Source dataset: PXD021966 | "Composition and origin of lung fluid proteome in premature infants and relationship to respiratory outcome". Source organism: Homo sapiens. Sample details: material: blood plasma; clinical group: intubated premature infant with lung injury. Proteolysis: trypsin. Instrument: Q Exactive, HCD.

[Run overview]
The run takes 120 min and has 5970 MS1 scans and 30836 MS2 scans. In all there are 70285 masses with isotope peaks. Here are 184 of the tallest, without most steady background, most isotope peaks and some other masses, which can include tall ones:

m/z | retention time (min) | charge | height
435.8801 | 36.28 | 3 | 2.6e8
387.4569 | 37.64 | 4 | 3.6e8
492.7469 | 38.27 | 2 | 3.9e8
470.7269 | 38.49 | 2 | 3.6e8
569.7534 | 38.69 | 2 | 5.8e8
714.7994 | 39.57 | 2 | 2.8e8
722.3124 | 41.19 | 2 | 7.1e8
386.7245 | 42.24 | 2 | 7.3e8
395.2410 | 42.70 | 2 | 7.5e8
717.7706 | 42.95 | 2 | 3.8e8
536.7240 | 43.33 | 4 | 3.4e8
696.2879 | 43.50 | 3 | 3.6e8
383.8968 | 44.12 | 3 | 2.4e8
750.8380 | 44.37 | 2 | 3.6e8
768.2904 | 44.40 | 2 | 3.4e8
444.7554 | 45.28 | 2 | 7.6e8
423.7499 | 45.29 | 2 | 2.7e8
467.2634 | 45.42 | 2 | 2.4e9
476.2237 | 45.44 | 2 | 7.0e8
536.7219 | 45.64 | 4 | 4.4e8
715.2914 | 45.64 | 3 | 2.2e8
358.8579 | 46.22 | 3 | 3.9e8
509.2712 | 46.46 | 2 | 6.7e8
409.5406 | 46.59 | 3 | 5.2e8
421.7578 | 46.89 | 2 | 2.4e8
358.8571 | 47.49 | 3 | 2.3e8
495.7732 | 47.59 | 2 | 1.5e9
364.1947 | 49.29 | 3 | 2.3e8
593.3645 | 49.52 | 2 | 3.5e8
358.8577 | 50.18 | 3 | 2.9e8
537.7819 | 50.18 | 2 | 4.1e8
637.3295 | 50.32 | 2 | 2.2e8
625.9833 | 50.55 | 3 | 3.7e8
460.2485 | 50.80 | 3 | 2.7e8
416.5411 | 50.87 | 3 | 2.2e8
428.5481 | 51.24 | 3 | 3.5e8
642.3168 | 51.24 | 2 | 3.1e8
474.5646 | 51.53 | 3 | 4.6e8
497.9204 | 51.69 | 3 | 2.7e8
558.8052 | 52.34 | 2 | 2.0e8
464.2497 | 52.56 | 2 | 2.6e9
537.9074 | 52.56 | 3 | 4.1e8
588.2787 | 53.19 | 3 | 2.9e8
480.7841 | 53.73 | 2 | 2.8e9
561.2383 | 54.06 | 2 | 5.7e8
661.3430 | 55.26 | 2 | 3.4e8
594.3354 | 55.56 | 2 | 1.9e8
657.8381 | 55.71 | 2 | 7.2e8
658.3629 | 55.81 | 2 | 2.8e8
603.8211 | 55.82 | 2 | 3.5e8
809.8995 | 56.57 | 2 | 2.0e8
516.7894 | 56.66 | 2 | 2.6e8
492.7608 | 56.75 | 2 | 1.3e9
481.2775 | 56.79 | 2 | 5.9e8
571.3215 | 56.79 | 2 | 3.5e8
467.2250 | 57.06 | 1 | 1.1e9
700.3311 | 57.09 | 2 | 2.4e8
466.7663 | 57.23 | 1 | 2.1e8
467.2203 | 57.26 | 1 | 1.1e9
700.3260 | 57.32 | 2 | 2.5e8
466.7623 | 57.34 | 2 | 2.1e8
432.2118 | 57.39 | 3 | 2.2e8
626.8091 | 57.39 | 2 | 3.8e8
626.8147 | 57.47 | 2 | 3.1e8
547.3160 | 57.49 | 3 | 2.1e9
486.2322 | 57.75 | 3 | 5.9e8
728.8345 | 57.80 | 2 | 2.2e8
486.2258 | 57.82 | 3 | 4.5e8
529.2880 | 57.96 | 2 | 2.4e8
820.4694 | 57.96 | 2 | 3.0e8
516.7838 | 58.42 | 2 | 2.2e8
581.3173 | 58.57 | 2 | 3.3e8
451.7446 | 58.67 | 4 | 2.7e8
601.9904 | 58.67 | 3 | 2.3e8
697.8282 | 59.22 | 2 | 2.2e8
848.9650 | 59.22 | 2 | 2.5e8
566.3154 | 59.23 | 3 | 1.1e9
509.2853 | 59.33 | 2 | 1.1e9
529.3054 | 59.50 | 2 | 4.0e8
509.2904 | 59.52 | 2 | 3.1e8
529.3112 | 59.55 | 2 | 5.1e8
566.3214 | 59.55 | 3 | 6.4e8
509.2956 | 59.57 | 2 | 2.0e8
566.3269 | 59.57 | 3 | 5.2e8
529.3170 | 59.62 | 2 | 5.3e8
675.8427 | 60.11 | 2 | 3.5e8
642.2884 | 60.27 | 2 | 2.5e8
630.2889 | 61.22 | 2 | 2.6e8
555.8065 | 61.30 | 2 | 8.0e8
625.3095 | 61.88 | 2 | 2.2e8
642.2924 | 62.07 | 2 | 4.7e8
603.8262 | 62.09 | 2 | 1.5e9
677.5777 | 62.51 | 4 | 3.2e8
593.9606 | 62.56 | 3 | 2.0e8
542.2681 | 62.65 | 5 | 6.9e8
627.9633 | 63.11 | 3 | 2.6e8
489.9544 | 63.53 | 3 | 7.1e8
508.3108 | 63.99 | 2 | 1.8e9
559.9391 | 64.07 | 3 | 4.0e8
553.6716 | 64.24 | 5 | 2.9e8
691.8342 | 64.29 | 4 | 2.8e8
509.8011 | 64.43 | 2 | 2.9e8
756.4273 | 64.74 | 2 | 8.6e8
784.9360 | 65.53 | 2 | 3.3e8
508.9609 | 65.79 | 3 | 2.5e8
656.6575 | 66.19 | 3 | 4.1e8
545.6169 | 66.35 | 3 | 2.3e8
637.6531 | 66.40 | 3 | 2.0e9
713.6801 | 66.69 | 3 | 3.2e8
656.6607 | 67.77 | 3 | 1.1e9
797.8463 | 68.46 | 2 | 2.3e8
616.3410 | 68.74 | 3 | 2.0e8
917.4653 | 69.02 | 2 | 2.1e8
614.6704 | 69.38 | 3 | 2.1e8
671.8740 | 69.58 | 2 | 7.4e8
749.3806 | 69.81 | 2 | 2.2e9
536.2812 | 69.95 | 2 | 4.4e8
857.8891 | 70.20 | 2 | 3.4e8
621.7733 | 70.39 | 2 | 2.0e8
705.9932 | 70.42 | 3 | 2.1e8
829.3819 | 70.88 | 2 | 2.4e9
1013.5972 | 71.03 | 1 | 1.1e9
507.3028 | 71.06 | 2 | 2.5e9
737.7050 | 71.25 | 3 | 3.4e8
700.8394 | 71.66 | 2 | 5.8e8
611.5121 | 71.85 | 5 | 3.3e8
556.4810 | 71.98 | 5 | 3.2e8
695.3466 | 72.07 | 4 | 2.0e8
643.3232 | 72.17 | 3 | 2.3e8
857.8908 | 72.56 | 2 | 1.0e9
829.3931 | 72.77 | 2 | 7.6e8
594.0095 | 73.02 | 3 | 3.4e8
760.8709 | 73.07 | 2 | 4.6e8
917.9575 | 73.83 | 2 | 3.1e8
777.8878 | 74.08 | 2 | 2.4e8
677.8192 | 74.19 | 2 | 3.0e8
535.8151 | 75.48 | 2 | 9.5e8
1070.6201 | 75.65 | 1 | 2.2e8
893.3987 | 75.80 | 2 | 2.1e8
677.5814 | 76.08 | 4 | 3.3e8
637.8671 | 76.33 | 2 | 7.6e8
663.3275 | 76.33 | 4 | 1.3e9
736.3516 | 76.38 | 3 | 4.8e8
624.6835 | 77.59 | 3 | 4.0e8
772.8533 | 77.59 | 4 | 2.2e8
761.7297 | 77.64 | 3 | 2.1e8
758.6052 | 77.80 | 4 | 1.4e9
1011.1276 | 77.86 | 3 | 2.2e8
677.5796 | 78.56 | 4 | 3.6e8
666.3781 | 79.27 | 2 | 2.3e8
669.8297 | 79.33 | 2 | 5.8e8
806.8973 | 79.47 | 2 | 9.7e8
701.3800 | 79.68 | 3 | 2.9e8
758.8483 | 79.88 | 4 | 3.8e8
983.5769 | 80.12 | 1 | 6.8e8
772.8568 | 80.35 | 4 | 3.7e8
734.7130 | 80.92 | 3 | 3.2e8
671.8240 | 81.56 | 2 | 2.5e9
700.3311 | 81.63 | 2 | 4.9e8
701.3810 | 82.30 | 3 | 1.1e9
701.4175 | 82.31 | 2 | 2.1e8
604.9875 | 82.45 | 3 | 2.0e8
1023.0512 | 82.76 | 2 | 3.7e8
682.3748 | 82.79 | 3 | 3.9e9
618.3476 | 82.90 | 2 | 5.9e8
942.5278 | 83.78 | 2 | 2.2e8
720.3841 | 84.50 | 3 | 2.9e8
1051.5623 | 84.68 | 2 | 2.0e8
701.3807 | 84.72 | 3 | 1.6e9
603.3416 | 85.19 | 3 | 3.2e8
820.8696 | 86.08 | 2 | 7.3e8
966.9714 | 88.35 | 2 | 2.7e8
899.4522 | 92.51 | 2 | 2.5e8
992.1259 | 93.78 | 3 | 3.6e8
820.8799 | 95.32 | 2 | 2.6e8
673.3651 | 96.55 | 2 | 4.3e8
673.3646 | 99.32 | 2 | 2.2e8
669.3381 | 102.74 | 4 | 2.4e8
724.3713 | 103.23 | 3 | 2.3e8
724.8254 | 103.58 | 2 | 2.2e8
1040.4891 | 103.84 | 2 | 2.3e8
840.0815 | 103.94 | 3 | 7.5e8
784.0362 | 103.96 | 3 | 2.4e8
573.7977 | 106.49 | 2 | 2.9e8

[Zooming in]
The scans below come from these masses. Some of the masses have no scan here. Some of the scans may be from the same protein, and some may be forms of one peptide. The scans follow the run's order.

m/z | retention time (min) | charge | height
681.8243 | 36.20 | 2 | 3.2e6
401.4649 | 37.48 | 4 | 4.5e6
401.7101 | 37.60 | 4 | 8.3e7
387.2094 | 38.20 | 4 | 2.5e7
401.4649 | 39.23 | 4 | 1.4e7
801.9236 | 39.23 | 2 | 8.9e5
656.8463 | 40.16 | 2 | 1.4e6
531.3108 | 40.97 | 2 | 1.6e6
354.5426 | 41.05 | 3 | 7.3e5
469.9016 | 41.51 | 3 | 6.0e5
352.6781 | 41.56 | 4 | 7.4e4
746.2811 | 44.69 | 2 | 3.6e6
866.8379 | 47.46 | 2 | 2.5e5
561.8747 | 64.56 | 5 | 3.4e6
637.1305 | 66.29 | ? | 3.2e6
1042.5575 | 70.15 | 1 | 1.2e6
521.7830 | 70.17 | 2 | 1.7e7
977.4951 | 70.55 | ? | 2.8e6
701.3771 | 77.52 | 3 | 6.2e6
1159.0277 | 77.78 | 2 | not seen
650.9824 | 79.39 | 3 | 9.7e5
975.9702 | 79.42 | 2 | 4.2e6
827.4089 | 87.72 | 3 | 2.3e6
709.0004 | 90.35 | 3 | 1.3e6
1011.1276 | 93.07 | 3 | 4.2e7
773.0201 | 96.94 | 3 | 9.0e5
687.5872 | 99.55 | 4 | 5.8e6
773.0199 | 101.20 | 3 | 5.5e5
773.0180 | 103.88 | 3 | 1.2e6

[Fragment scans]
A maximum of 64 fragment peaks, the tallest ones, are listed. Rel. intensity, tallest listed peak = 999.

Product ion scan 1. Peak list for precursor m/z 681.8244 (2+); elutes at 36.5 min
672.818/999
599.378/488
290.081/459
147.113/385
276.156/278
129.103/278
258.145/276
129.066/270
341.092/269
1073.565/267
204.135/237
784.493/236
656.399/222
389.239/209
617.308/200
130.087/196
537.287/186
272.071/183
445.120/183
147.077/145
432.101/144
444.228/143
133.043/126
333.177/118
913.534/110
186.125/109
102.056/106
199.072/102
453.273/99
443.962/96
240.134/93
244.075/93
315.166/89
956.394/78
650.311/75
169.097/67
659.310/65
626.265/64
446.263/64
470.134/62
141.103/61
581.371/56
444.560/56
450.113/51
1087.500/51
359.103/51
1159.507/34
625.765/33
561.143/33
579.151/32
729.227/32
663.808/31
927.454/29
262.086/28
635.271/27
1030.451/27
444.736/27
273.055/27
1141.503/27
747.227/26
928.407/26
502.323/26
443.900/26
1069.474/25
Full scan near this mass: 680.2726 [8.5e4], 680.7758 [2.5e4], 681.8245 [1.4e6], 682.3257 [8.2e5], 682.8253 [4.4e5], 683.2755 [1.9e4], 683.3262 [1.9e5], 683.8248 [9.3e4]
Top hit: EC(+57.02)C(+57.02)EK(+57.02)PLLEK
Conf.: moderate, 75%
Protein: Albumin (ALB, P02768), if the peptide is right
Interpreted peaks: y1+ +K 147.113, y2+ +E 276.156, y3+ +L 389.239, y4+ +L 502.323, y5+ +P 599.378, y6+ +K(+57.02) 784.493, y7+ +E 913.534, y8+ +C(+57.02) 1073.565, y8++ 537.287, y9++ +C(+57.02) 617.308, b2+ +EC(+57.02) 290.081, b3+ +C(+57.02) 450.113, b4+ +E 579.151, b8+ 1087.500, y1-H2O+ 129.103, y1-NH3+ 130.087, y2-H2O+ 258.145, y5-H2O+ 581.371, b2-H2O+ 272.071, b3-H2O+ 432.101, b4-H2O+ 561.143, b7-H2O+ 956.394, b8-H2O+ 1069.474, a1+ 102.056, a2+ 262.086, p-H2O++ 672.818, internal EK(+57.02) 315.166, internal PLLE 453.273, immonium C(cam) 133.043

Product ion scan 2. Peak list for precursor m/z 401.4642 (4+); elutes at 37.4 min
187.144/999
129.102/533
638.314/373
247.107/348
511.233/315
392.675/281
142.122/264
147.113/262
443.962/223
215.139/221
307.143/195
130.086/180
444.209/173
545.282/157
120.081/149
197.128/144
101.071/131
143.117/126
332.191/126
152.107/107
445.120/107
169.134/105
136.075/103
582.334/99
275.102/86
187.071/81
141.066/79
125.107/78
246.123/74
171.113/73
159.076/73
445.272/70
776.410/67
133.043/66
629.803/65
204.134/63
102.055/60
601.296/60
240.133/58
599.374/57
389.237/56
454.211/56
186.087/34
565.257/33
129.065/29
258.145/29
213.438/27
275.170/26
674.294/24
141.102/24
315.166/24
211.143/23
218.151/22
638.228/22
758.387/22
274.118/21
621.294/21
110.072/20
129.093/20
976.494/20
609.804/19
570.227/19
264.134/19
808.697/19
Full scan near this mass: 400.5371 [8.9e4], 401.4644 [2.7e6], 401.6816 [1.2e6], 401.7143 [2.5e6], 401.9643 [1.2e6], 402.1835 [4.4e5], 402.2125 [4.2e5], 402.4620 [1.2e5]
Top hit: LTIGEGQQH(+57.02)HLGGAK
Conf.: moderate, 70%
Protein: Fibrinogen gamma chain (FGG, P02679), if the peptide is right
Interpreted peaks: y1+ +K 147.113, y2+ +A 218.151, y3+ +G 275.170, y4+ +G 332.191, y5+ +L 445.272, y6+ +H 582.334, y7+ +H(+57.02) 776.410, y10++ +GQQ 545.282, y11++ +E 609.804, y12++ +G 638.314, b2+ +LT 215.139, y1-H2O+ 129.102, y1-NH3+ 130.086, y3-NH3+ 258.145, y4-NH3+ 315.166, y11-NH3++ 601.296, y12-NH3++ 629.803, b2-H2O+ 197.128, a2+ 187.144, internal GGA 186.087, immonium Q 101.071, immonium E 102.055, immonium H 110.072

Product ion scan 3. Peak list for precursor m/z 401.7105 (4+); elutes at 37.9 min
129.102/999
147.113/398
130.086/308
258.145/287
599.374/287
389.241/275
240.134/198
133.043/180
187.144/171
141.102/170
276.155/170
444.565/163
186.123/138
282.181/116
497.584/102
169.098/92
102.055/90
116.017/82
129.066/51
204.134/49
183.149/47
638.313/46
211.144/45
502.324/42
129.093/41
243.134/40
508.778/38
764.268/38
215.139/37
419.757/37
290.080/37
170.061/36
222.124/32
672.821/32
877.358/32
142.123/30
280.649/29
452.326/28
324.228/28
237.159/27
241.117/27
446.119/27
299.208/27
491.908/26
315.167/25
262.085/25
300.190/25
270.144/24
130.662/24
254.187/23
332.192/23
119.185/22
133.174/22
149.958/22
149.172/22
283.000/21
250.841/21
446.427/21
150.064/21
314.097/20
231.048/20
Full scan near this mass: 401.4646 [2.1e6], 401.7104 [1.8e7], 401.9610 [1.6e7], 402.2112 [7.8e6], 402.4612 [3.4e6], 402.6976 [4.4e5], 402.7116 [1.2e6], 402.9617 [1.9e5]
Top hit: (+57.02)-LKEC(+57.02)C(+57.02)EKPLLEK
Conf.: moderate, 70%
Protein: Albumin (ALB, P02768), if the peptide is right
Interpreted peaks: y1+ +K 147.113, y2+ +E 276.155, y3+ +L 389.241, y4+ +L 502.324, y5+ +P 599.374, y5++ 300.190, y8++ +C(+57.02)EK 508.778, b2+ +(+57.02)-LK 299.208, b6+ 877.358, y1-H2O+ 129.102, y1-NH3+ 130.086, y2-H2O+ 258.145, y7-H2O++ 419.757, b2-NH3+ 282.181, b2-H2O++ 141.102, internal PLL 324.228, internal KPLL 452.326, immonium E 102.055, immonium C(cam) 133.043

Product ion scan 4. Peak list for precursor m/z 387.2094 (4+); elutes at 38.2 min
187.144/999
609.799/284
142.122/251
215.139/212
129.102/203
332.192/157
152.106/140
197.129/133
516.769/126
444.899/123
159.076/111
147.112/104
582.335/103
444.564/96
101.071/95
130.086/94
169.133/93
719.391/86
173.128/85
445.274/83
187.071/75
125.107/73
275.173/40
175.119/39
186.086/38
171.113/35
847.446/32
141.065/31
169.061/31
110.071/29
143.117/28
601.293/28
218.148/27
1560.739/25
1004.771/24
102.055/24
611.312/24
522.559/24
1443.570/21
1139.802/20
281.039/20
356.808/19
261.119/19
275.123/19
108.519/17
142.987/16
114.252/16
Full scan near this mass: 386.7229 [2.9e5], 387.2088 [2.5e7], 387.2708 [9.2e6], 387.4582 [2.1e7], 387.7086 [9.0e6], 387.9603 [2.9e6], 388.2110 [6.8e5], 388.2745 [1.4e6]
Top hit: LTIGEGQQHHLGGAK
Conf.: very strong, 99%
Protein: Fibrinogen gamma chain (FGG, P02679)
Interpreted peaks: y1+ +K 147.112, y2+ +A 218.148, y3+ +G 275.173, y4+ +G 332.192, y5+ +L 445.274, y6+ +H 582.335, y7+ +H 719.391, y8+ +Q 847.446, y10++ +GQ 516.769, y12++ +GE 609.799, y13+++ +I 444.564, b2+ +LT 215.139, y1-H2O+ 129.102, y1-NH3+ 130.086, y12-NH3++ 601.293, b2-H2O+ 197.129, a2+ 187.144, internal IG-CO 143.117, internal GE-CO 159.076, internal GE-H2O 169.061, internal IG 171.113, internal GQ 186.086, internal GE 187.071, internal HH 275.123, immonium Q 101.071, immonium E 102.055, immonium H 110.071, y13+++ iso1 444.899

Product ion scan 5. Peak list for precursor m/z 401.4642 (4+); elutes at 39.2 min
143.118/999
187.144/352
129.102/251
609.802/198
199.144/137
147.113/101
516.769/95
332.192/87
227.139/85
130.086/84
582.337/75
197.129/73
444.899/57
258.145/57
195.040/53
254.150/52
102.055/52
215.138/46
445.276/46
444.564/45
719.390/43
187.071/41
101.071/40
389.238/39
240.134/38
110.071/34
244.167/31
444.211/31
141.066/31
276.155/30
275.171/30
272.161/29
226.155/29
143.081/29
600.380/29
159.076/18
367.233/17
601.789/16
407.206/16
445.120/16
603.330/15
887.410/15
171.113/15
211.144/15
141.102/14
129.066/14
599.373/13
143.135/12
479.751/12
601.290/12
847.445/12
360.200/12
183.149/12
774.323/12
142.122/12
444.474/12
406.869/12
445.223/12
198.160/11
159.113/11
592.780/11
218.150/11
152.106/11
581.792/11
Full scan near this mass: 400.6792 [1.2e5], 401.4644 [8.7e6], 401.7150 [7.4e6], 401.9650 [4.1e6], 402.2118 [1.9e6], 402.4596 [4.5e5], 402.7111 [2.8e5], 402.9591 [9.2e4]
Compared with scan 4, the neutral mass is about 57.02 Da heavier. Recurring here: that scan's y4+, y5+, y6+, y7+, y8+, y10++, y12++ and y13+++. Shifted by that mass: that scan's b2+ to 272.161.
Top hit: (+57.02)-LTIGEGQQHHLGGAK
Conf.: strong, 85%
Protein: Fibrinogen gamma chain (FGG, P02679)
Interpreted peaks: y1+ +K 147.113, y2+ +A 218.150, y3+ +G 275.171, y4+ +G 332.192, y5+ +L 445.276, y6+ +H 582.337, y7+ +H 719.390, y7++ 360.200, y8+ +Q 847.445, y10++ +GQ 516.769, y12++ +GE 609.802, y12+++ 406.869, y13+++ +I 444.564, b1+ +(+57.02)-L 171.113, b2+ +T 272.161, y1-H2O+ 129.102, y1-NH3+ 130.086, y3-NH3+ 258.145, y9-NH3++ 479.751, y12-NH3++ 601.290, b2-H2O+ 254.150, b3-H2O+ 367.233, a1+ 143.118, a2+ 244.167, internal GA 129.066, internal GE-CO 159.076, internal GE 187.071, internal TI-CO 187.144, internal TI-H2O 197.129, internal TI 215.138, immonium Q 101.071, immonium E 102.055, immonium H 110.071, y12+++ iso1 407.206, y13+++ iso1 444.899, y12-NH3++ iso1 601.789

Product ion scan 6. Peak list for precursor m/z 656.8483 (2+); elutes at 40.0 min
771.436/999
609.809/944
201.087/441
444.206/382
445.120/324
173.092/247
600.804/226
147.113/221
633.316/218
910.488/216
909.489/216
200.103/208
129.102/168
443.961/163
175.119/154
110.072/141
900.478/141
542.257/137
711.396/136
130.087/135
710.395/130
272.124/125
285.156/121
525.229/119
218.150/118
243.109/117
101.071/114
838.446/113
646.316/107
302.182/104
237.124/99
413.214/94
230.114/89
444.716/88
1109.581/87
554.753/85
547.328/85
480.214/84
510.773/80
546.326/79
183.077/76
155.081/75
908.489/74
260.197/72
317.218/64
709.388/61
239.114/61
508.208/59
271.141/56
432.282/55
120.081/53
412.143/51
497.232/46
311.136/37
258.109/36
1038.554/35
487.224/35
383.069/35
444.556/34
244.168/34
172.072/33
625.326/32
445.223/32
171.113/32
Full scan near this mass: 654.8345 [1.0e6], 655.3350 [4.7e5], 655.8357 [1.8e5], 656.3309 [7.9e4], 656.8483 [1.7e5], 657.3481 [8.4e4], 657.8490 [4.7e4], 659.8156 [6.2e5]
Top hit: LGNQEPGGQTALK
Conf.: very strong, 99%
Protein: Alpha-2-antiplasmin (SERPINF2, P08697)
Interpreted peaks: y1+ +K 147.113, y2+ +L 260.197, y4+ +TA 432.282, y8+ 771.436, y9+ +E 900.478, b2+ +LG 171.113, b3+ +N 285.156, b4+ +Q 413.214, b5+ +E 542.257, y1-H2O+ 129.102, y1-NH3+ 130.087, b5-NH3+ 525.229, internal GGQ 243.109, immonium Q 101.071

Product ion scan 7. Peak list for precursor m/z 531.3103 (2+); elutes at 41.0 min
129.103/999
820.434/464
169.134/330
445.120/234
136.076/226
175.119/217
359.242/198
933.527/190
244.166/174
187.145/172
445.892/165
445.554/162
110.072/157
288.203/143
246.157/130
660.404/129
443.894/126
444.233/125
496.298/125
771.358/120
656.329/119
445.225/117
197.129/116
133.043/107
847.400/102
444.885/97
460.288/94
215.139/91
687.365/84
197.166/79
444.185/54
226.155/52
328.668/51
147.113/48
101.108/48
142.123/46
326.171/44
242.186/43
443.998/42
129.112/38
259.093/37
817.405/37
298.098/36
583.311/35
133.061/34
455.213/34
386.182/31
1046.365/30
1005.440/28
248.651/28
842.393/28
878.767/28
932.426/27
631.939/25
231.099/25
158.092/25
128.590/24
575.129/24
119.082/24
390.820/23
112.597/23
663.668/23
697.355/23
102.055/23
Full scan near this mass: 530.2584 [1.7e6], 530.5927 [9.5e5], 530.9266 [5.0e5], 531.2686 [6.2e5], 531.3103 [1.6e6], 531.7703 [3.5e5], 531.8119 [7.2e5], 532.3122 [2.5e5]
Top hit: KLC(+57.02)TVATLR
Conf.: very strong, 99%
Protein: Albumin (ALB, P02768)
Interpreted peaks: y1+ +R 175.119, y2+ +L 288.203, y4+ +AT 460.288, y6+ +TV 660.404, y7+ +C(+57.02) 820.434, y8+ +L 933.527, b2+ +KL 242.186, y1-NH3+ 158.092, a1+ 101.108, immonium R 129.112, immonium C(cam) 133.043

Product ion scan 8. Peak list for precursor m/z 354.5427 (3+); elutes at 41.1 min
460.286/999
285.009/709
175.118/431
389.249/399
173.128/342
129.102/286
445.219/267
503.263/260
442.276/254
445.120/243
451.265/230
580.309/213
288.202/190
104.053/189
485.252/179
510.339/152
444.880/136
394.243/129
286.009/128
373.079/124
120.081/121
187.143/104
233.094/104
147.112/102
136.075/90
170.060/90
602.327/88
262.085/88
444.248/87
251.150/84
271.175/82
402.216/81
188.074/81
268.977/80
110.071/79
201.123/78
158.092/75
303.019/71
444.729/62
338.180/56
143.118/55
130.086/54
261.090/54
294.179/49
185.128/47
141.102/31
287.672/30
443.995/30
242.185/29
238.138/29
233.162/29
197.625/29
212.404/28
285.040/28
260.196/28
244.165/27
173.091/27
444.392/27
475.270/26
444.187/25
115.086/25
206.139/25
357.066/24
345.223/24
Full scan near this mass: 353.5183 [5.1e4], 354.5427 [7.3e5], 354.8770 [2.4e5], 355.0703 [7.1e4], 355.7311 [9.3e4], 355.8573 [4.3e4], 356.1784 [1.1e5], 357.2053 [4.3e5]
The same neutral mass as scan 7, at another charge and at about the same time. Shared peaks include that scan's b2+, y1+, y2+ and y4+.
Top hit: KLC(+57.02)TVATLR
Conf.: very strong, 99%
Protein: Albumin (ALB, P02768)
Interpreted peaks: y1+ +R 175.118, y2+ +L 288.202, y3+ +T 389.249, y4+ +A 460.286, b2+ +KL 242.185, b3+ +C(+57.02) 402.216, b4+ +T 503.263, b5+ +V 602.327, b8++ +ATL 444.248, y1-NH3+ 158.092, y2-NH3+ 271.175, y4-H2O+ 442.276, b4-H2O+ 485.252, a4+ 475.270

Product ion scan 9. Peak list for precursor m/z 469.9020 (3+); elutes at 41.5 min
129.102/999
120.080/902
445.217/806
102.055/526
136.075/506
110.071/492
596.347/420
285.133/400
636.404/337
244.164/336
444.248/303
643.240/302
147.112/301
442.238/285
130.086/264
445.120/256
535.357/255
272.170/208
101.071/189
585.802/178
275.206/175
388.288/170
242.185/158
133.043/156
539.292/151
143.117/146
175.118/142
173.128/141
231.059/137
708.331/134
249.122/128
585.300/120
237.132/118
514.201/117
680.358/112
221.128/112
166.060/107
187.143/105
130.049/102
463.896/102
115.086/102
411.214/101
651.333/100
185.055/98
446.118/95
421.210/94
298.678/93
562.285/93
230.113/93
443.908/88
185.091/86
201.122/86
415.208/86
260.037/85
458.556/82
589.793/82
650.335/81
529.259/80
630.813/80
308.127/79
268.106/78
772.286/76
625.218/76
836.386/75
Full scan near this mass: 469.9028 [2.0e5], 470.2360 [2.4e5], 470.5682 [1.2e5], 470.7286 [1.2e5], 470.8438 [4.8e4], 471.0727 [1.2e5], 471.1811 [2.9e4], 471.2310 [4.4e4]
Top hit: FHDNEETFLKK
Conf.: very strong, 99%
Protein: Albumin (ALB, P02768)
Interpreted peaks: y1+ +K 147.112, y2+ +K 275.206, y3+ +L 388.288, y4+ +F 535.357, y5+ +T 636.404, y9++ 562.285, y10++ +H 630.813, b2+ +FH 285.133, b4+ +DN 514.201, b5+ +E 643.240, b6+ +E 772.286, y1-H2O+ 129.102, y1-NH3+ 130.086, p-H2O+++ 463.896, immonium E 102.055, immonium H 110.071, immonium F 120.080

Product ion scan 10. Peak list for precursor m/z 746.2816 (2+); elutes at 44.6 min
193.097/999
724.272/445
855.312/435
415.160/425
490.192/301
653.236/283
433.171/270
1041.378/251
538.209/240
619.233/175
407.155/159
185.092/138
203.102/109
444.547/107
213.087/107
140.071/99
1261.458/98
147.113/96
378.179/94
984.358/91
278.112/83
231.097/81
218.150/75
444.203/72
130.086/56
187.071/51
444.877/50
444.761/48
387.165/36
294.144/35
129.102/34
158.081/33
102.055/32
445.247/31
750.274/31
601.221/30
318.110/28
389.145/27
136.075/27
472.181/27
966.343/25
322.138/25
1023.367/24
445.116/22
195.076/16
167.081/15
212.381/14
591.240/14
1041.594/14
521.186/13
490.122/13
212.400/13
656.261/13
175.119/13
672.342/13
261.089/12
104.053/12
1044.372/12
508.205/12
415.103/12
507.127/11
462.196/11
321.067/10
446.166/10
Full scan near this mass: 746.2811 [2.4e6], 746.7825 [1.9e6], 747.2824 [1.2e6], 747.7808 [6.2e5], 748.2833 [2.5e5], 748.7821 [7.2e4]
Top hit: unidentified

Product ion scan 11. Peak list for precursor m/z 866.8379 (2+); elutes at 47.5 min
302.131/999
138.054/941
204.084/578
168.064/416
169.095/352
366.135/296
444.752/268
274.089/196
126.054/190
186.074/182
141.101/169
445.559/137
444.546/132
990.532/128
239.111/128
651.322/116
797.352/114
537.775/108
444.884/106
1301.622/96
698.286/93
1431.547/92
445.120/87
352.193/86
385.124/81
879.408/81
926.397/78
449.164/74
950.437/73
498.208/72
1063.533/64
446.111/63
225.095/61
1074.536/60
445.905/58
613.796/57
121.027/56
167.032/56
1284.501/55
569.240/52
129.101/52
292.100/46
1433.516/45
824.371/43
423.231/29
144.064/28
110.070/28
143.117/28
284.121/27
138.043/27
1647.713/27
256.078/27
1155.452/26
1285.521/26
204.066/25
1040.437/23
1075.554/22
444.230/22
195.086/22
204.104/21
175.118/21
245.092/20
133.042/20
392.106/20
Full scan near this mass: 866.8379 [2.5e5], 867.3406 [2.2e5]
Top hit: SHC(+57.02)IAEVENDEM(+15.99)PAD
Conf.: strong, 90%
Protein: Albumin (ALB, P02768)
Interpreted peaks: y3+ +PAD 302.131, y4+ +M(+15.99) 449.164, b2+ +SH 225.095, b3+ +C(+57.02) 385.124, b4+ +I 498.208, b5+ +A 569.240, b6+ +E 698.286, b7+ +V 797.352, b8+ +E 926.397, b9+ +N 1040.437, b10+ +D 1155.452, b11+ +E 1284.501, b12+ +M(+15.99) 1431.547, y3-H2O+ 284.121, internal DEM(+15.99) 392.106, immonium H 110.070, immonium C(cam) 133.042

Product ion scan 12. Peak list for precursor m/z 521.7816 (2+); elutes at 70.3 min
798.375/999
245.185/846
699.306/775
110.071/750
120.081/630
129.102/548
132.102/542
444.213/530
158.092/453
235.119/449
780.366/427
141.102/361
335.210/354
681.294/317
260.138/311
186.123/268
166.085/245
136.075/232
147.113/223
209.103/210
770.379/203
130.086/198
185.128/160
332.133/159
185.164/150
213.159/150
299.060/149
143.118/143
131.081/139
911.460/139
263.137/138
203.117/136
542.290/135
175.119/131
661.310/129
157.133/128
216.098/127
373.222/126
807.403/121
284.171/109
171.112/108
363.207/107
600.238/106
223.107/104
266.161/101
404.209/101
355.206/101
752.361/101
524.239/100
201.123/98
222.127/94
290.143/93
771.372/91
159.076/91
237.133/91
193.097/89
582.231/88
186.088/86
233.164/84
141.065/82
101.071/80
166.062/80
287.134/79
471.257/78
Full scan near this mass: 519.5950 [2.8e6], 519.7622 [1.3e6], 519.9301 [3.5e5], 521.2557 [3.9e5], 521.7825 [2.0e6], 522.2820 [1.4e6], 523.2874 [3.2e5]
Top hit: HPDYSVVLL
Conf.: very strong, 99%
Protein: Albumin (ALB, P02768)
Interpreted peaks: y1+ +L 132.102, y2+ +L 245.185, b2+ +HP 235.119, b5+ +DYS 600.238, b6+ +V 699.306, b7+ +V 798.375, b8+ +L 911.460, b3-H2O+ 332.133, b5-H2O+ 582.231, b6-H2O+ 681.294, b7-H2O+ 780.366, a7+ 770.379, internal VL-CO 185.164, internal VL 213.159, immonium H 110.071, immonium Y 136.075

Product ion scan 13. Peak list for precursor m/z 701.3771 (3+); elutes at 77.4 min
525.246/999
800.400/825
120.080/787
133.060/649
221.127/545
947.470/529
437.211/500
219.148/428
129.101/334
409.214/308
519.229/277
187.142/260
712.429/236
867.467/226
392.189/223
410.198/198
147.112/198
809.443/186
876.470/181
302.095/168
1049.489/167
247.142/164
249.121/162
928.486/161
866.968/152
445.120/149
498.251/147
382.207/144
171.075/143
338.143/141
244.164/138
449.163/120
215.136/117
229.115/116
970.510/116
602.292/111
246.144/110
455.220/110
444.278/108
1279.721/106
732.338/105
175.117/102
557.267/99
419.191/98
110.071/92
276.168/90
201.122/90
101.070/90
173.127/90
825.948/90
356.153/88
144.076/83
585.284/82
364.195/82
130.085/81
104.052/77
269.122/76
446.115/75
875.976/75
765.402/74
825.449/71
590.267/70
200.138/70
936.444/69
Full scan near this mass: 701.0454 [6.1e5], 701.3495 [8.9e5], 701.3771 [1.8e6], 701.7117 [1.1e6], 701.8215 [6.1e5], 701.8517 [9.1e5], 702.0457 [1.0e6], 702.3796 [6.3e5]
Top hit: VFD(+57.02)EFKPLVEEPQNLIK
Conf.: weak, 60%
Also possible: VFDE(+57.02)FKPLVEEPQNLIK (very weak, 5%); VFDEFK(+57.02)PLVEEPQNLIK (very weak, 5%)
The site of the modification is ambiguous.
Protein: Albumin (ALB, P02768), if the peptide is right
Interpreted peaks (first sequence): y1+ +K 147.112, y3++ +LI 187.142, y4++ +N 244.164, y6+ +PQ 712.429, y8+ +EE 970.510, y11+ +PLV 1279.721, y15++ 928.486, b2+ +VF 247.142, b3+ +D(+57.02) 419.191, y1-H2O+ 129.101, y1-NH3+ 130.085, a2+ 219.148, internal FD(+57.02)E 449.163, immonium Q 101.070, immonium F 120.080

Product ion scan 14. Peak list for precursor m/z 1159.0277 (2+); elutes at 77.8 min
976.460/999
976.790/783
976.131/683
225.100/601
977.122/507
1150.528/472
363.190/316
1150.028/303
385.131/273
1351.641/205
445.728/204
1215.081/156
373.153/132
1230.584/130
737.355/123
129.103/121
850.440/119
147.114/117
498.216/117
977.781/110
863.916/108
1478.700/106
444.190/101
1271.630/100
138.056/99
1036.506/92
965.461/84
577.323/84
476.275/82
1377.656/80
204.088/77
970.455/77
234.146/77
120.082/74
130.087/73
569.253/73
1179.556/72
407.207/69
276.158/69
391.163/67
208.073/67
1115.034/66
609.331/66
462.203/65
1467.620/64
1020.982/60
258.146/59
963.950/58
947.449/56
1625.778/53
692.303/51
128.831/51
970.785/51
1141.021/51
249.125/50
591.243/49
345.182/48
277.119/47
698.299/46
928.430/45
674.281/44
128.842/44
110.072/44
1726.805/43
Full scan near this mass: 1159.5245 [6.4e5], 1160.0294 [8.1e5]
Top hit: EFNAETFTFH(+57.02)ADIC(+57.02)TLSEK
Conf.: strong, 90%
Protein: Albumin (ALB, P02768)
Interpreted peaks: y1+ +K 147.114, y2+ +E 276.158, y3+ +S 363.190, y4+ +L 476.275, y5+ +T 577.323, y6+ +C(+57.02) 737.355, y7+ +I 850.440, y8+ +D 965.461, y9+ +A 1036.506, y10+ +H(+57.02) 1230.584, y11+ +F 1377.656, y12+ +T 1478.700, y13+ +F 1625.778, y14+ +T 1726.805, y14++ 863.916, y15++ +E 928.430, y16++ +A 963.950, y17++ +N 1020.982, b2+ +EF 277.119, b3+ +N 391.163, b4+ +A 462.203, b5+ +E 591.243, b6+ +T 692.303, b12+ 1467.620, y1-H2O+ 129.103, y1-NH3+ 130.087, y2-H2O+ 258.146, y3-H2O+ 345.182, y8-H2O+ 947.449, b3-H2O+ 373.153, b4-H2O+ 444.190, b6-H2O+ 674.281, a2+ 249.125, p-H2O++ 1150.028, p-NH3++ 1150.528, immonium H 110.072, immonium F 120.082

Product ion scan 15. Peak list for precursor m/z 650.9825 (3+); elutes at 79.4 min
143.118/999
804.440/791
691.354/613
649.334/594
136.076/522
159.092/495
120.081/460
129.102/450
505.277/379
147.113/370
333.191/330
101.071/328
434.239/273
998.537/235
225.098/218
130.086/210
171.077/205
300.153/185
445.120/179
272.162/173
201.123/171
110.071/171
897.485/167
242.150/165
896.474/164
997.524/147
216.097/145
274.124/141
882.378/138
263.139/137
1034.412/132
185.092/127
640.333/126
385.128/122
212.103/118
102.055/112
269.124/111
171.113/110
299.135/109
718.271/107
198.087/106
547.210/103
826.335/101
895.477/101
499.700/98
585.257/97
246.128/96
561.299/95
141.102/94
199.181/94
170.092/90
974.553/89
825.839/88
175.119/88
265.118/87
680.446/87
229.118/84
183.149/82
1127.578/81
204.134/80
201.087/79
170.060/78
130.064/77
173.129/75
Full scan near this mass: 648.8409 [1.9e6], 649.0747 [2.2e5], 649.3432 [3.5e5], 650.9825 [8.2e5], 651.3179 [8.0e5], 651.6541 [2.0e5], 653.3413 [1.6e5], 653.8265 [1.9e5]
Top hit: (+57.02)-ASTPNGYDNGIIWATWK
Conf.: moderate, 70%
Protein: Fibrinogen gamma chain (FGG, P02679), if the peptide is right
Interpreted peaks: y1+ +K 147.113, y2+ +W 333.191, y3+ +T 434.239, y4+ +A 505.277, y5+ +W 691.354, y6+ +I 804.440, y8+ +GI 974.553, b2+ +(+57.02)-AS 216.097, b6+ 585.257, b10+ 1034.412, y1-H2O+ 129.102, y1-NH3+ 130.086, b2-H2O+ 198.087, b3-H2O+ 299.135, a1+ 101.071, internal PNG 269.124, internal PNGYD 547.210, immonium Y 136.076, immonium W 159.092

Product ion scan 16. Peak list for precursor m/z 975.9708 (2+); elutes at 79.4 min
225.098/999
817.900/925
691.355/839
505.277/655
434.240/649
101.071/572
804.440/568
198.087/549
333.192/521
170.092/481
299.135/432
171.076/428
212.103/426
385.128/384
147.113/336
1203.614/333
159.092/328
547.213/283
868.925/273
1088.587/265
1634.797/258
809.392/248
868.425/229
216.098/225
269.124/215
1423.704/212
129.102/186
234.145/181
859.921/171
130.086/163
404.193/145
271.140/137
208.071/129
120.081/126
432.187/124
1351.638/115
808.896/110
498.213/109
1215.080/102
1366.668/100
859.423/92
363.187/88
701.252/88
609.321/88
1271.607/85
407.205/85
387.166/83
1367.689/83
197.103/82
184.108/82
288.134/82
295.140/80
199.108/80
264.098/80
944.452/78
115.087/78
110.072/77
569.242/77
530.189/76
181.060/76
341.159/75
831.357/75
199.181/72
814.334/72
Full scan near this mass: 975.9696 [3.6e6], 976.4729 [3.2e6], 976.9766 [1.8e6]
Top hit: (+57.02)-ASTPNGYDNGIIWATWK
Conf.: moderate, 70%
Protein: Fibrinogen gamma chain (FGG, P02679), if the peptide is right
Interpreted peaks: y1+ +K 147.113, y2+ +W 333.192, y3+ +T 434.240, y4+ +A 505.277, y5+ +W 691.355, y6+ +I 804.440, y9+ +NGI 1088.587, y10+ +D 1203.614, y11+ +Y 1366.668, y12+ +G 1423.704, y14+ +PN 1634.797, y14++ 817.900, y15++ +T 868.425, b2+ +(+57.02)-AS 216.098, y1-H2O+ 129.102, y1-NH3+ 130.086, y14-H2O++ 808.896, y14-NH3++ 809.392, y15-H2O++ 859.423, b2-H2O+ 198.087, b3-H2O+ 299.135, a1+ 101.071, internal PN-CO 184.108, internal TP 199.108, internal PN 212.103, internal PNG 269.124, internal TW 288.134, internal PNGY 432.187, internal PNGYD 547.213, immonium W 159.092, y15-H2O++ iso1 859.921, y15++ iso1 868.925

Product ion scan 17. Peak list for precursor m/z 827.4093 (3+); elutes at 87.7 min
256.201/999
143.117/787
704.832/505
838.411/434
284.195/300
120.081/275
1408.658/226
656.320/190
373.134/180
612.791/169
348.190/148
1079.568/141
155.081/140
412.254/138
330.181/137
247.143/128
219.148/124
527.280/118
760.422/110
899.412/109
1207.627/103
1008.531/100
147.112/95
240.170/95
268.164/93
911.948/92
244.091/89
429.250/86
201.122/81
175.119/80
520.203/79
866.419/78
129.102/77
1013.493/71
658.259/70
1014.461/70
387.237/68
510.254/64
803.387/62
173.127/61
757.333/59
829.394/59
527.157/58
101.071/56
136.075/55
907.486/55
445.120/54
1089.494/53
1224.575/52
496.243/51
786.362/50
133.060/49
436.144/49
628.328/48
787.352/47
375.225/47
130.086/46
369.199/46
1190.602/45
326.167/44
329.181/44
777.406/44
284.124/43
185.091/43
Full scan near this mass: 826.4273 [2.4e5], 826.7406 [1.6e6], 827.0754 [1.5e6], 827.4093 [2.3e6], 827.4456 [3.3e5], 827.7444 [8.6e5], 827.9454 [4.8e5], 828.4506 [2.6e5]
Top hit: EPQNLIKQNC(+57.02)ELFEQLGEYK
Conf.: moderate, 70%
Protein: Albumin (ALB, P02768), if the peptide is right
Interpreted peaks: y1+ +K 147.112, y4+ +GEY 496.243, y6++ +QL 369.199, y7+ +E 866.419, y8+ +F 1013.493, y13++ 829.394, y1-H2O+ 129.102, y1-NH3+ 130.086, immonium Q 101.071, immonium F 120.081, immonium Y 136.075

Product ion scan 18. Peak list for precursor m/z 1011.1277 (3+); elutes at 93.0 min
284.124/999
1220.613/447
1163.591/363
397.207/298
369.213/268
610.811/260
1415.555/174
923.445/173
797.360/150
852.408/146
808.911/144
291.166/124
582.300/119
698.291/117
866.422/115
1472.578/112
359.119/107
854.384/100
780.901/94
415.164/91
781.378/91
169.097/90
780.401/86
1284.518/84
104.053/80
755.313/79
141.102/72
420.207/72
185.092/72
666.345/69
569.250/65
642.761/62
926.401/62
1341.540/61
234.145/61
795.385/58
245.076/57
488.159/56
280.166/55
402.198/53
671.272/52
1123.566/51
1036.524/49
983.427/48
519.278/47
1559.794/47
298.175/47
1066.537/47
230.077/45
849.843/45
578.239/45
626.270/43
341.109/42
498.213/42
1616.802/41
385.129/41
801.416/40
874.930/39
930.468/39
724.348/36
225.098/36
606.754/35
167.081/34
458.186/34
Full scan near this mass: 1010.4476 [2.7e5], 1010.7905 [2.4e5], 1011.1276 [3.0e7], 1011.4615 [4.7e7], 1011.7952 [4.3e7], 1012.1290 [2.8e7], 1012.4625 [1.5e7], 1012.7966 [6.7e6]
Top hit: none found

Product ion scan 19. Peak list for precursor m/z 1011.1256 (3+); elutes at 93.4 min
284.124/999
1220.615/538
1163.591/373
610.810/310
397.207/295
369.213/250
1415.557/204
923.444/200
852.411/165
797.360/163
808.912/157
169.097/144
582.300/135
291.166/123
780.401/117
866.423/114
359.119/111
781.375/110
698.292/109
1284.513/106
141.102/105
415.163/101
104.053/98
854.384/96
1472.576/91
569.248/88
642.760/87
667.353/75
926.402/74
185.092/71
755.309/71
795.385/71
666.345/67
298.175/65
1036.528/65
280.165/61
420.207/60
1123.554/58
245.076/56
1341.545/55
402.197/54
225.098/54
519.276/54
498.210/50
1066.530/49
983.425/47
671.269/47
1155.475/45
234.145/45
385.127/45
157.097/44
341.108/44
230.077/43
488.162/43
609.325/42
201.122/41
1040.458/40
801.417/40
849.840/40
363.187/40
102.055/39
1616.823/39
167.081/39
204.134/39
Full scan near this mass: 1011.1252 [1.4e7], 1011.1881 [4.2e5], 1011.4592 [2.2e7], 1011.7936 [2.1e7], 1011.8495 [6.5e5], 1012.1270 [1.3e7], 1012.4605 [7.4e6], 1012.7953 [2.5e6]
Top hit: SHC(+57.02)IAEVENDEMPADLPSLAADFVESK(+57.02)
Conf.: weak, 40%
Also possible: SHC(+57.02)IAEVENDEMPADLPSLAADFVE(+57.02)SK (very weak, 30%)
The site of the modification is ambiguous.
Protein: Albumin (ALB, P02768), if the peptide is right
Interpreted peaks (first sequence): y1+ +K(+57.02) 204.134, y2+ +S 291.166, y3+ +E 420.207, y4+ +V 519.276, y5+ +F 666.345, y6+ +D 781.375, y7+ +A 852.411, y8+ +A 923.444, y9+ +L 1036.528, y10+ +S 1123.554, y11+ +P 1220.615, y11++ 610.810, y12++ +L 667.353, y15+ +PAD 1616.823, y15++ 808.912, b2+ +SH 225.098, b3+ +C(+57.02) 385.127, b4+ +I 498.210, b5+ +A 569.248, b6+ +E 698.292, b7+ +V 797.360, b8+ +E 926.402, b10+ +ND 1155.475, b11+ +E 1284.513, b11++ 642.760, b12+ +M 1415.557, b15++ +PAD 849.840, y3-H2O+ 402.197, internal PA-CO 141.102, internal PS-CO 157.097, internal PS-H2O 167.081, internal PA 169.097, internal PS 185.092, internal SL 201.122, internal ND 230.077, internal DE 245.076, internal LPS-H2O 280.165, internal PAD 284.124, internal LPS 298.175, internal END-H2O 341.108, internal END 359.119, internal PSLA 369.213, internal PADL 397.207, internal MPAD 415.163, internal ENDE 488.162, immonium E 102.055, immonium M 104.053

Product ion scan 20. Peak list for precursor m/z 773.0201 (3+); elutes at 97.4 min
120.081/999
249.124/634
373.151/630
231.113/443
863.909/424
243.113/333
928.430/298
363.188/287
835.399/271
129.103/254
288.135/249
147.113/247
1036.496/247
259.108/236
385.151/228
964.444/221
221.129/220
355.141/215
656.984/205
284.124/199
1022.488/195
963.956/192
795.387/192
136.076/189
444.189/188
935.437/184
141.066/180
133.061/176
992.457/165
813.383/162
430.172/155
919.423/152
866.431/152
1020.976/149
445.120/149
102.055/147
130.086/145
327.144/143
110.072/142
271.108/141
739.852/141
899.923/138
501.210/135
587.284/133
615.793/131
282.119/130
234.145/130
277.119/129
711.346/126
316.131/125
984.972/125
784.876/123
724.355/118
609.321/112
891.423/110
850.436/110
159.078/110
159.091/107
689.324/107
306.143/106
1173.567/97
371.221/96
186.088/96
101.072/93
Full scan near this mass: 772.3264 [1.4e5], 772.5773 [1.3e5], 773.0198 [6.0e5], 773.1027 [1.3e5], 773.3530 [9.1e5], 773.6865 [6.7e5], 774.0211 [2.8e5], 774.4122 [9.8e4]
Same neutral mass as scan 14, in a different charge state, but 20 min later. The peaks in common include that scan's y1+, y3+, y7+, y9+, y14++, y15++, y16++ and y17++.
Top hit: EFNAETFTFH(+57.02)ADIC(+57.02)TLSEK
Conf.: weak, 55%
Also possible: EFNAETFTFHAD(+57.02)IC(+57.02)TLSEK (very weak, 10%); EFNAE(+57.02)TFTFHADIC(+57.02)TLSEK (very weak, 5%)
The site of the modification is ambiguous.
Protein: Albumin (ALB, P02768), if the peptide is right
Interpreted peaks (first sequence): y1+ +K 147.113, y3+ +SE 363.188, y7+ 850.436, y9+ +AD 1036.496, y10++ +H(+57.02) 615.793, y11++ +F 689.324, y12++ +T 739.852, y13++ +F 813.383, y14++ +T 863.909, y15++ +E 928.430, y16++ +A 963.956, y17++ +N 1020.976, b2+ +EF 277.119, y1-H2O+ 129.103, y1-NH3+ 130.086, y15-H2O++ 919.423, b2-H2O+ 259.108, b3-H2O+ 373.151, b4-H2O+ 444.189, a1+ 102.055, a2+ 249.124, internal NA 186.088, immonium H 110.072, immonium F 120.081

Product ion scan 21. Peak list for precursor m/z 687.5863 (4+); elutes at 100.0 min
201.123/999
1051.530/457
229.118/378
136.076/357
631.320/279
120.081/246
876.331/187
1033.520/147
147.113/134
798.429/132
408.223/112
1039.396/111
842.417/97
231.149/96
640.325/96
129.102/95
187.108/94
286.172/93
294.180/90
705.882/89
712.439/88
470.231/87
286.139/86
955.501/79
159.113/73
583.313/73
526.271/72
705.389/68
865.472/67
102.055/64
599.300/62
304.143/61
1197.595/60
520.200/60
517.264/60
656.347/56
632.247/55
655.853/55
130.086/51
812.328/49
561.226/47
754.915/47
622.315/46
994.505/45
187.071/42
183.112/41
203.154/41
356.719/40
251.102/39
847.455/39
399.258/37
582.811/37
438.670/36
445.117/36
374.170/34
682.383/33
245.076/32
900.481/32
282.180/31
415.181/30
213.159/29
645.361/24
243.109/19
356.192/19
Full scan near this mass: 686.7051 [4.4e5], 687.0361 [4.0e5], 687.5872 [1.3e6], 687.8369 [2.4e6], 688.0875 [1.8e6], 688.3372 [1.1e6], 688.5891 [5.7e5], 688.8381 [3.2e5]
Top hit: RM(+15.99)PC(+57.02)AEDYLSVVLNQLC(+57.02)VLH(+57.02)EK
Conf.: weak, 55%
Also possible: RM(+15.99)PC(+57.02)AEDYLSVVLNQLC(+57.02)VLHE(+57.02)K (very weak, 20%)
The site of the modification is ambiguous.
Protein: Albumin (ALB, P02768), if the peptide is right
Interpreted peaks (first sequence): y1+ +K 147.113, y3+ +H(+57.02)E 470.231, y4+ +L 583.313, y5+ +V 682.383, y6+ +C(+57.02) 842.417, y7+ +L 955.501, y9+ +NQ 1197.595, y9++ 599.300, y10++ +L 655.853, y11++ +V 705.389, y12++ +V 754.915, y13++ +S 798.429, b2+ +RM(+15.99) 304.143, b4+ +PC(+57.02) 561.226, b7+ +AED 876.331, b7++ 438.670, b8+ +Y 1039.396, b8++ 520.200, y1-H2O+ 129.102, y1-NH3+ 130.086, b7-CH4SO+ 812.328, internal LNQ 356.192, internal LSVV 399.258, immonium E 102.055, immonium Y 136.076

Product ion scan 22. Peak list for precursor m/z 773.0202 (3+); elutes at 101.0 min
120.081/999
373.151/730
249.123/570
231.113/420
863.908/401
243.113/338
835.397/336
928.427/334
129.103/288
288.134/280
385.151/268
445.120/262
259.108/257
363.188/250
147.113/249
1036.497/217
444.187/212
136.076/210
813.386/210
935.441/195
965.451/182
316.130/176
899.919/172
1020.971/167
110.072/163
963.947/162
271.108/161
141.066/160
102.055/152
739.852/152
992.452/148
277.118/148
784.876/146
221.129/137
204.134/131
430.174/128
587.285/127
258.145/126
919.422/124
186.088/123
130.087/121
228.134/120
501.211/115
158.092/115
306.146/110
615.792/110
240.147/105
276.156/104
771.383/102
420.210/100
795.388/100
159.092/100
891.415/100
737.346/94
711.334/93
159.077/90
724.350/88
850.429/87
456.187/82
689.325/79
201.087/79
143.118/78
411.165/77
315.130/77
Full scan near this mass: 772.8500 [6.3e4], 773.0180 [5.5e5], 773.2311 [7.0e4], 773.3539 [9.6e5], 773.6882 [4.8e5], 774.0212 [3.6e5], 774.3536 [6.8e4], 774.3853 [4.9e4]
Same neutral mass as scan 14, in a different charge state, but 23 min later. Shared peaks include that scan's y6+, y7+, y8+, y9+, y14++, y15++, y16++ and y17++.
Top hit: EFNAETFTFH(+57.02)ADIC(+57.02)TLSEK
Conf.: moderate, 75%
Protein: Albumin (ALB, P02768), if the peptide is right
Interpreted peaks: y1+ +K 147.113, y2+ +E 276.156, y3+ +S 363.188, y6+ +C(+57.02)TL 737.346, y7+ +I 850.429, y8+ +D 965.451, y9+ +A 1036.497, y10++ +H(+57.02) 615.792, y11++ +F 689.325, y12++ +T 739.852, y13++ +F 813.386, y14++ +T 863.908, y15++ +E 928.427, y16++ +A 963.947, y17++ +N 1020.971, b2+ +EF 277.118, y1-H2O+ 129.103, y1-NH3+ 130.087, y2-H2O+ 258.145, y15-H2O++ 919.422, b2-H2O+ 259.108, b3-H2O+ 373.151, b4-H2O+ 444.187, a1+ 102.055, a2+ 249.123, internal NA-CO 158.092, internal NA 186.088, internal AE 201.087, internal NAE 315.130, immonium H 110.072, immonium F 120.081

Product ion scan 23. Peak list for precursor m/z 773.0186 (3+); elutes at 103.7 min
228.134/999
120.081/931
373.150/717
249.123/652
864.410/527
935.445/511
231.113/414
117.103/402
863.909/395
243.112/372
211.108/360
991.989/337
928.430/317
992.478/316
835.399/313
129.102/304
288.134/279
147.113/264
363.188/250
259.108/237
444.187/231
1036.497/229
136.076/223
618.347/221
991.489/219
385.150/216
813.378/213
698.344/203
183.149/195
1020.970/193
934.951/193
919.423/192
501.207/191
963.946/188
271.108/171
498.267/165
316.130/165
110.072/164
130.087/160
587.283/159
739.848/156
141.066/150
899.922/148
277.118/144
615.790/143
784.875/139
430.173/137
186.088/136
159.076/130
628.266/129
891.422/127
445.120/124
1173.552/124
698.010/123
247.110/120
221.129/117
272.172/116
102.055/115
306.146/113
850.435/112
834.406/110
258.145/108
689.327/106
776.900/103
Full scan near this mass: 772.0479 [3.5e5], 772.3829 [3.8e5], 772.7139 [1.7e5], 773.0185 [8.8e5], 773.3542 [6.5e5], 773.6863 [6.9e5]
Top hit: EFNAETFTFH(+57.02)ADIC(+57.02)TLSEK
Conf.: weak, 50%
Protein: Albumin (ALB, P02768), if the peptide is right
Interpreted peaks: y1+ +K 147.113, y3+ +SE 363.188, y7+ 850.435, y9+ +AD 1036.497, y10++ +H(+57.02) 615.790, y11++ +F 689.327, y12++ +T 739.848, y13++ +F 813.378, y14++ +T 863.909, y15++ +E 928.430, y16++ +A 963.946, y17++ +N 1020.970, b2+ +EF 277.118, y1-H2O+ 129.102, y1-NH3+ 130.087, y2-H2O+ 258.145, y15-H2O++ 919.423, b2-H2O+ 259.108, b3-H2O+ 373.150, b4-H2O+ 444.187, a1+ 102.055, a2+ 249.123, immonium H 110.072, immonium F 120.081, y14++ iso1 864.410

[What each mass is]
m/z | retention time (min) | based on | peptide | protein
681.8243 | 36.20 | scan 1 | EC(+57.02)C(+57.02)EK(+57.02)PLLEK (uncertain) | ALB, if the peptide is right
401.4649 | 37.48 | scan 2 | LTIGEGQQH(+57.02)HLGGAK (uncertain) | FGG, if the peptide is right
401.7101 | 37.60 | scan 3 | (+57.02)-LKEC(+57.02)C(+57.02)EKPLLEK (uncertain) | ALB, if the peptide is right
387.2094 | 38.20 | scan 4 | LTIGEGQQHHLGGAK | FGG
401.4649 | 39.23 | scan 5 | (+57.02)-LTIGEGQQHHLGGAK | FGG
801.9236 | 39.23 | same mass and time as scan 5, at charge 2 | (+57.02)-LTIGEGQQHHLGGAK | FGG
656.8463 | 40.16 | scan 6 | LGNQEPGGQTALK | SERPINF2
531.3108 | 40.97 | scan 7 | KLC(+57.02)TVATLR | ALB
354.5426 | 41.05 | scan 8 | KLC(+57.02)TVATLR | ALB
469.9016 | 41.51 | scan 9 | FHDNEETFLKK | ALB
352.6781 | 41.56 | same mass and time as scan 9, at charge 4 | FHDNEETFLKK | ALB
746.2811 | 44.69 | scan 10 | unknown | -
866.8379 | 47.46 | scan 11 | SHC(+57.02)IAEVENDEM(+15.99)PAD | ALB
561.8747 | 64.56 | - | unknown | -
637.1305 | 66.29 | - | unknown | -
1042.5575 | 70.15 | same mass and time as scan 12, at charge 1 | HPDYSVVLL | ALB
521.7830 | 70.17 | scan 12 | HPDYSVVLL | ALB
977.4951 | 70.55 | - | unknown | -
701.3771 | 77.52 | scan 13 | VFD(+57.02)EFKPLVEEPQNLIK (uncertain) | ALB, if the peptide is right
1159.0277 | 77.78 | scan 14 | EFNAETFTFH(+57.02)ADIC(+57.02)TLSEK | ALB
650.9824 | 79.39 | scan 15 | (+57.02)-ASTPNGYDNGIIWATWK (uncertain) | FGG, if the peptide is right
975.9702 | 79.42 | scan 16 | (+57.02)-ASTPNGYDNGIIWATWK (uncertain) | FGG, if the peptide is right
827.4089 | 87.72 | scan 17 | EPQNLIKQNC(+57.02)ELFEQLGEYK (uncertain) | ALB, if the peptide is right
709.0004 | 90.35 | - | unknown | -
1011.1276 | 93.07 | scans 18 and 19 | SHC(+57.02)IAEVENDEMPADLPSLAADFVESK(+57.02) (only a guess) | ALB, if the peptide is right
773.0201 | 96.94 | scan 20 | EFNAETFTFH(+57.02)ADIC(+57.02)TLSEK (uncertain) | ALB, if the peptide is right
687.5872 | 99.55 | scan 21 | RM(+15.99)PC(+57.02)AEDYLSVVLNQLC(+57.02)VLH(+57.02)EK (uncertain) | ALB, if the peptide is right
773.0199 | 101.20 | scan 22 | EFNAETFTFH(+57.02)ADIC(+57.02)TLSEK (uncertain) | ALB, if the peptide is right
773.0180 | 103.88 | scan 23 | EFNAETFTFH(+57.02)ADIC(+57.02)TLSEK (only a guess) | ALB, if the peptide is right

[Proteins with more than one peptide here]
- Scans 7, 8, 9, 11, 12 and 14: 5 peptides of Albumin (ALB, P02768). These scans cover residues 97-105, 151-161, 311-325, 362-370 and 525-543 of its 609 residues. Scans 1, 3, 13, 17, 19, 20, 21, 22 and 23 may belong here too.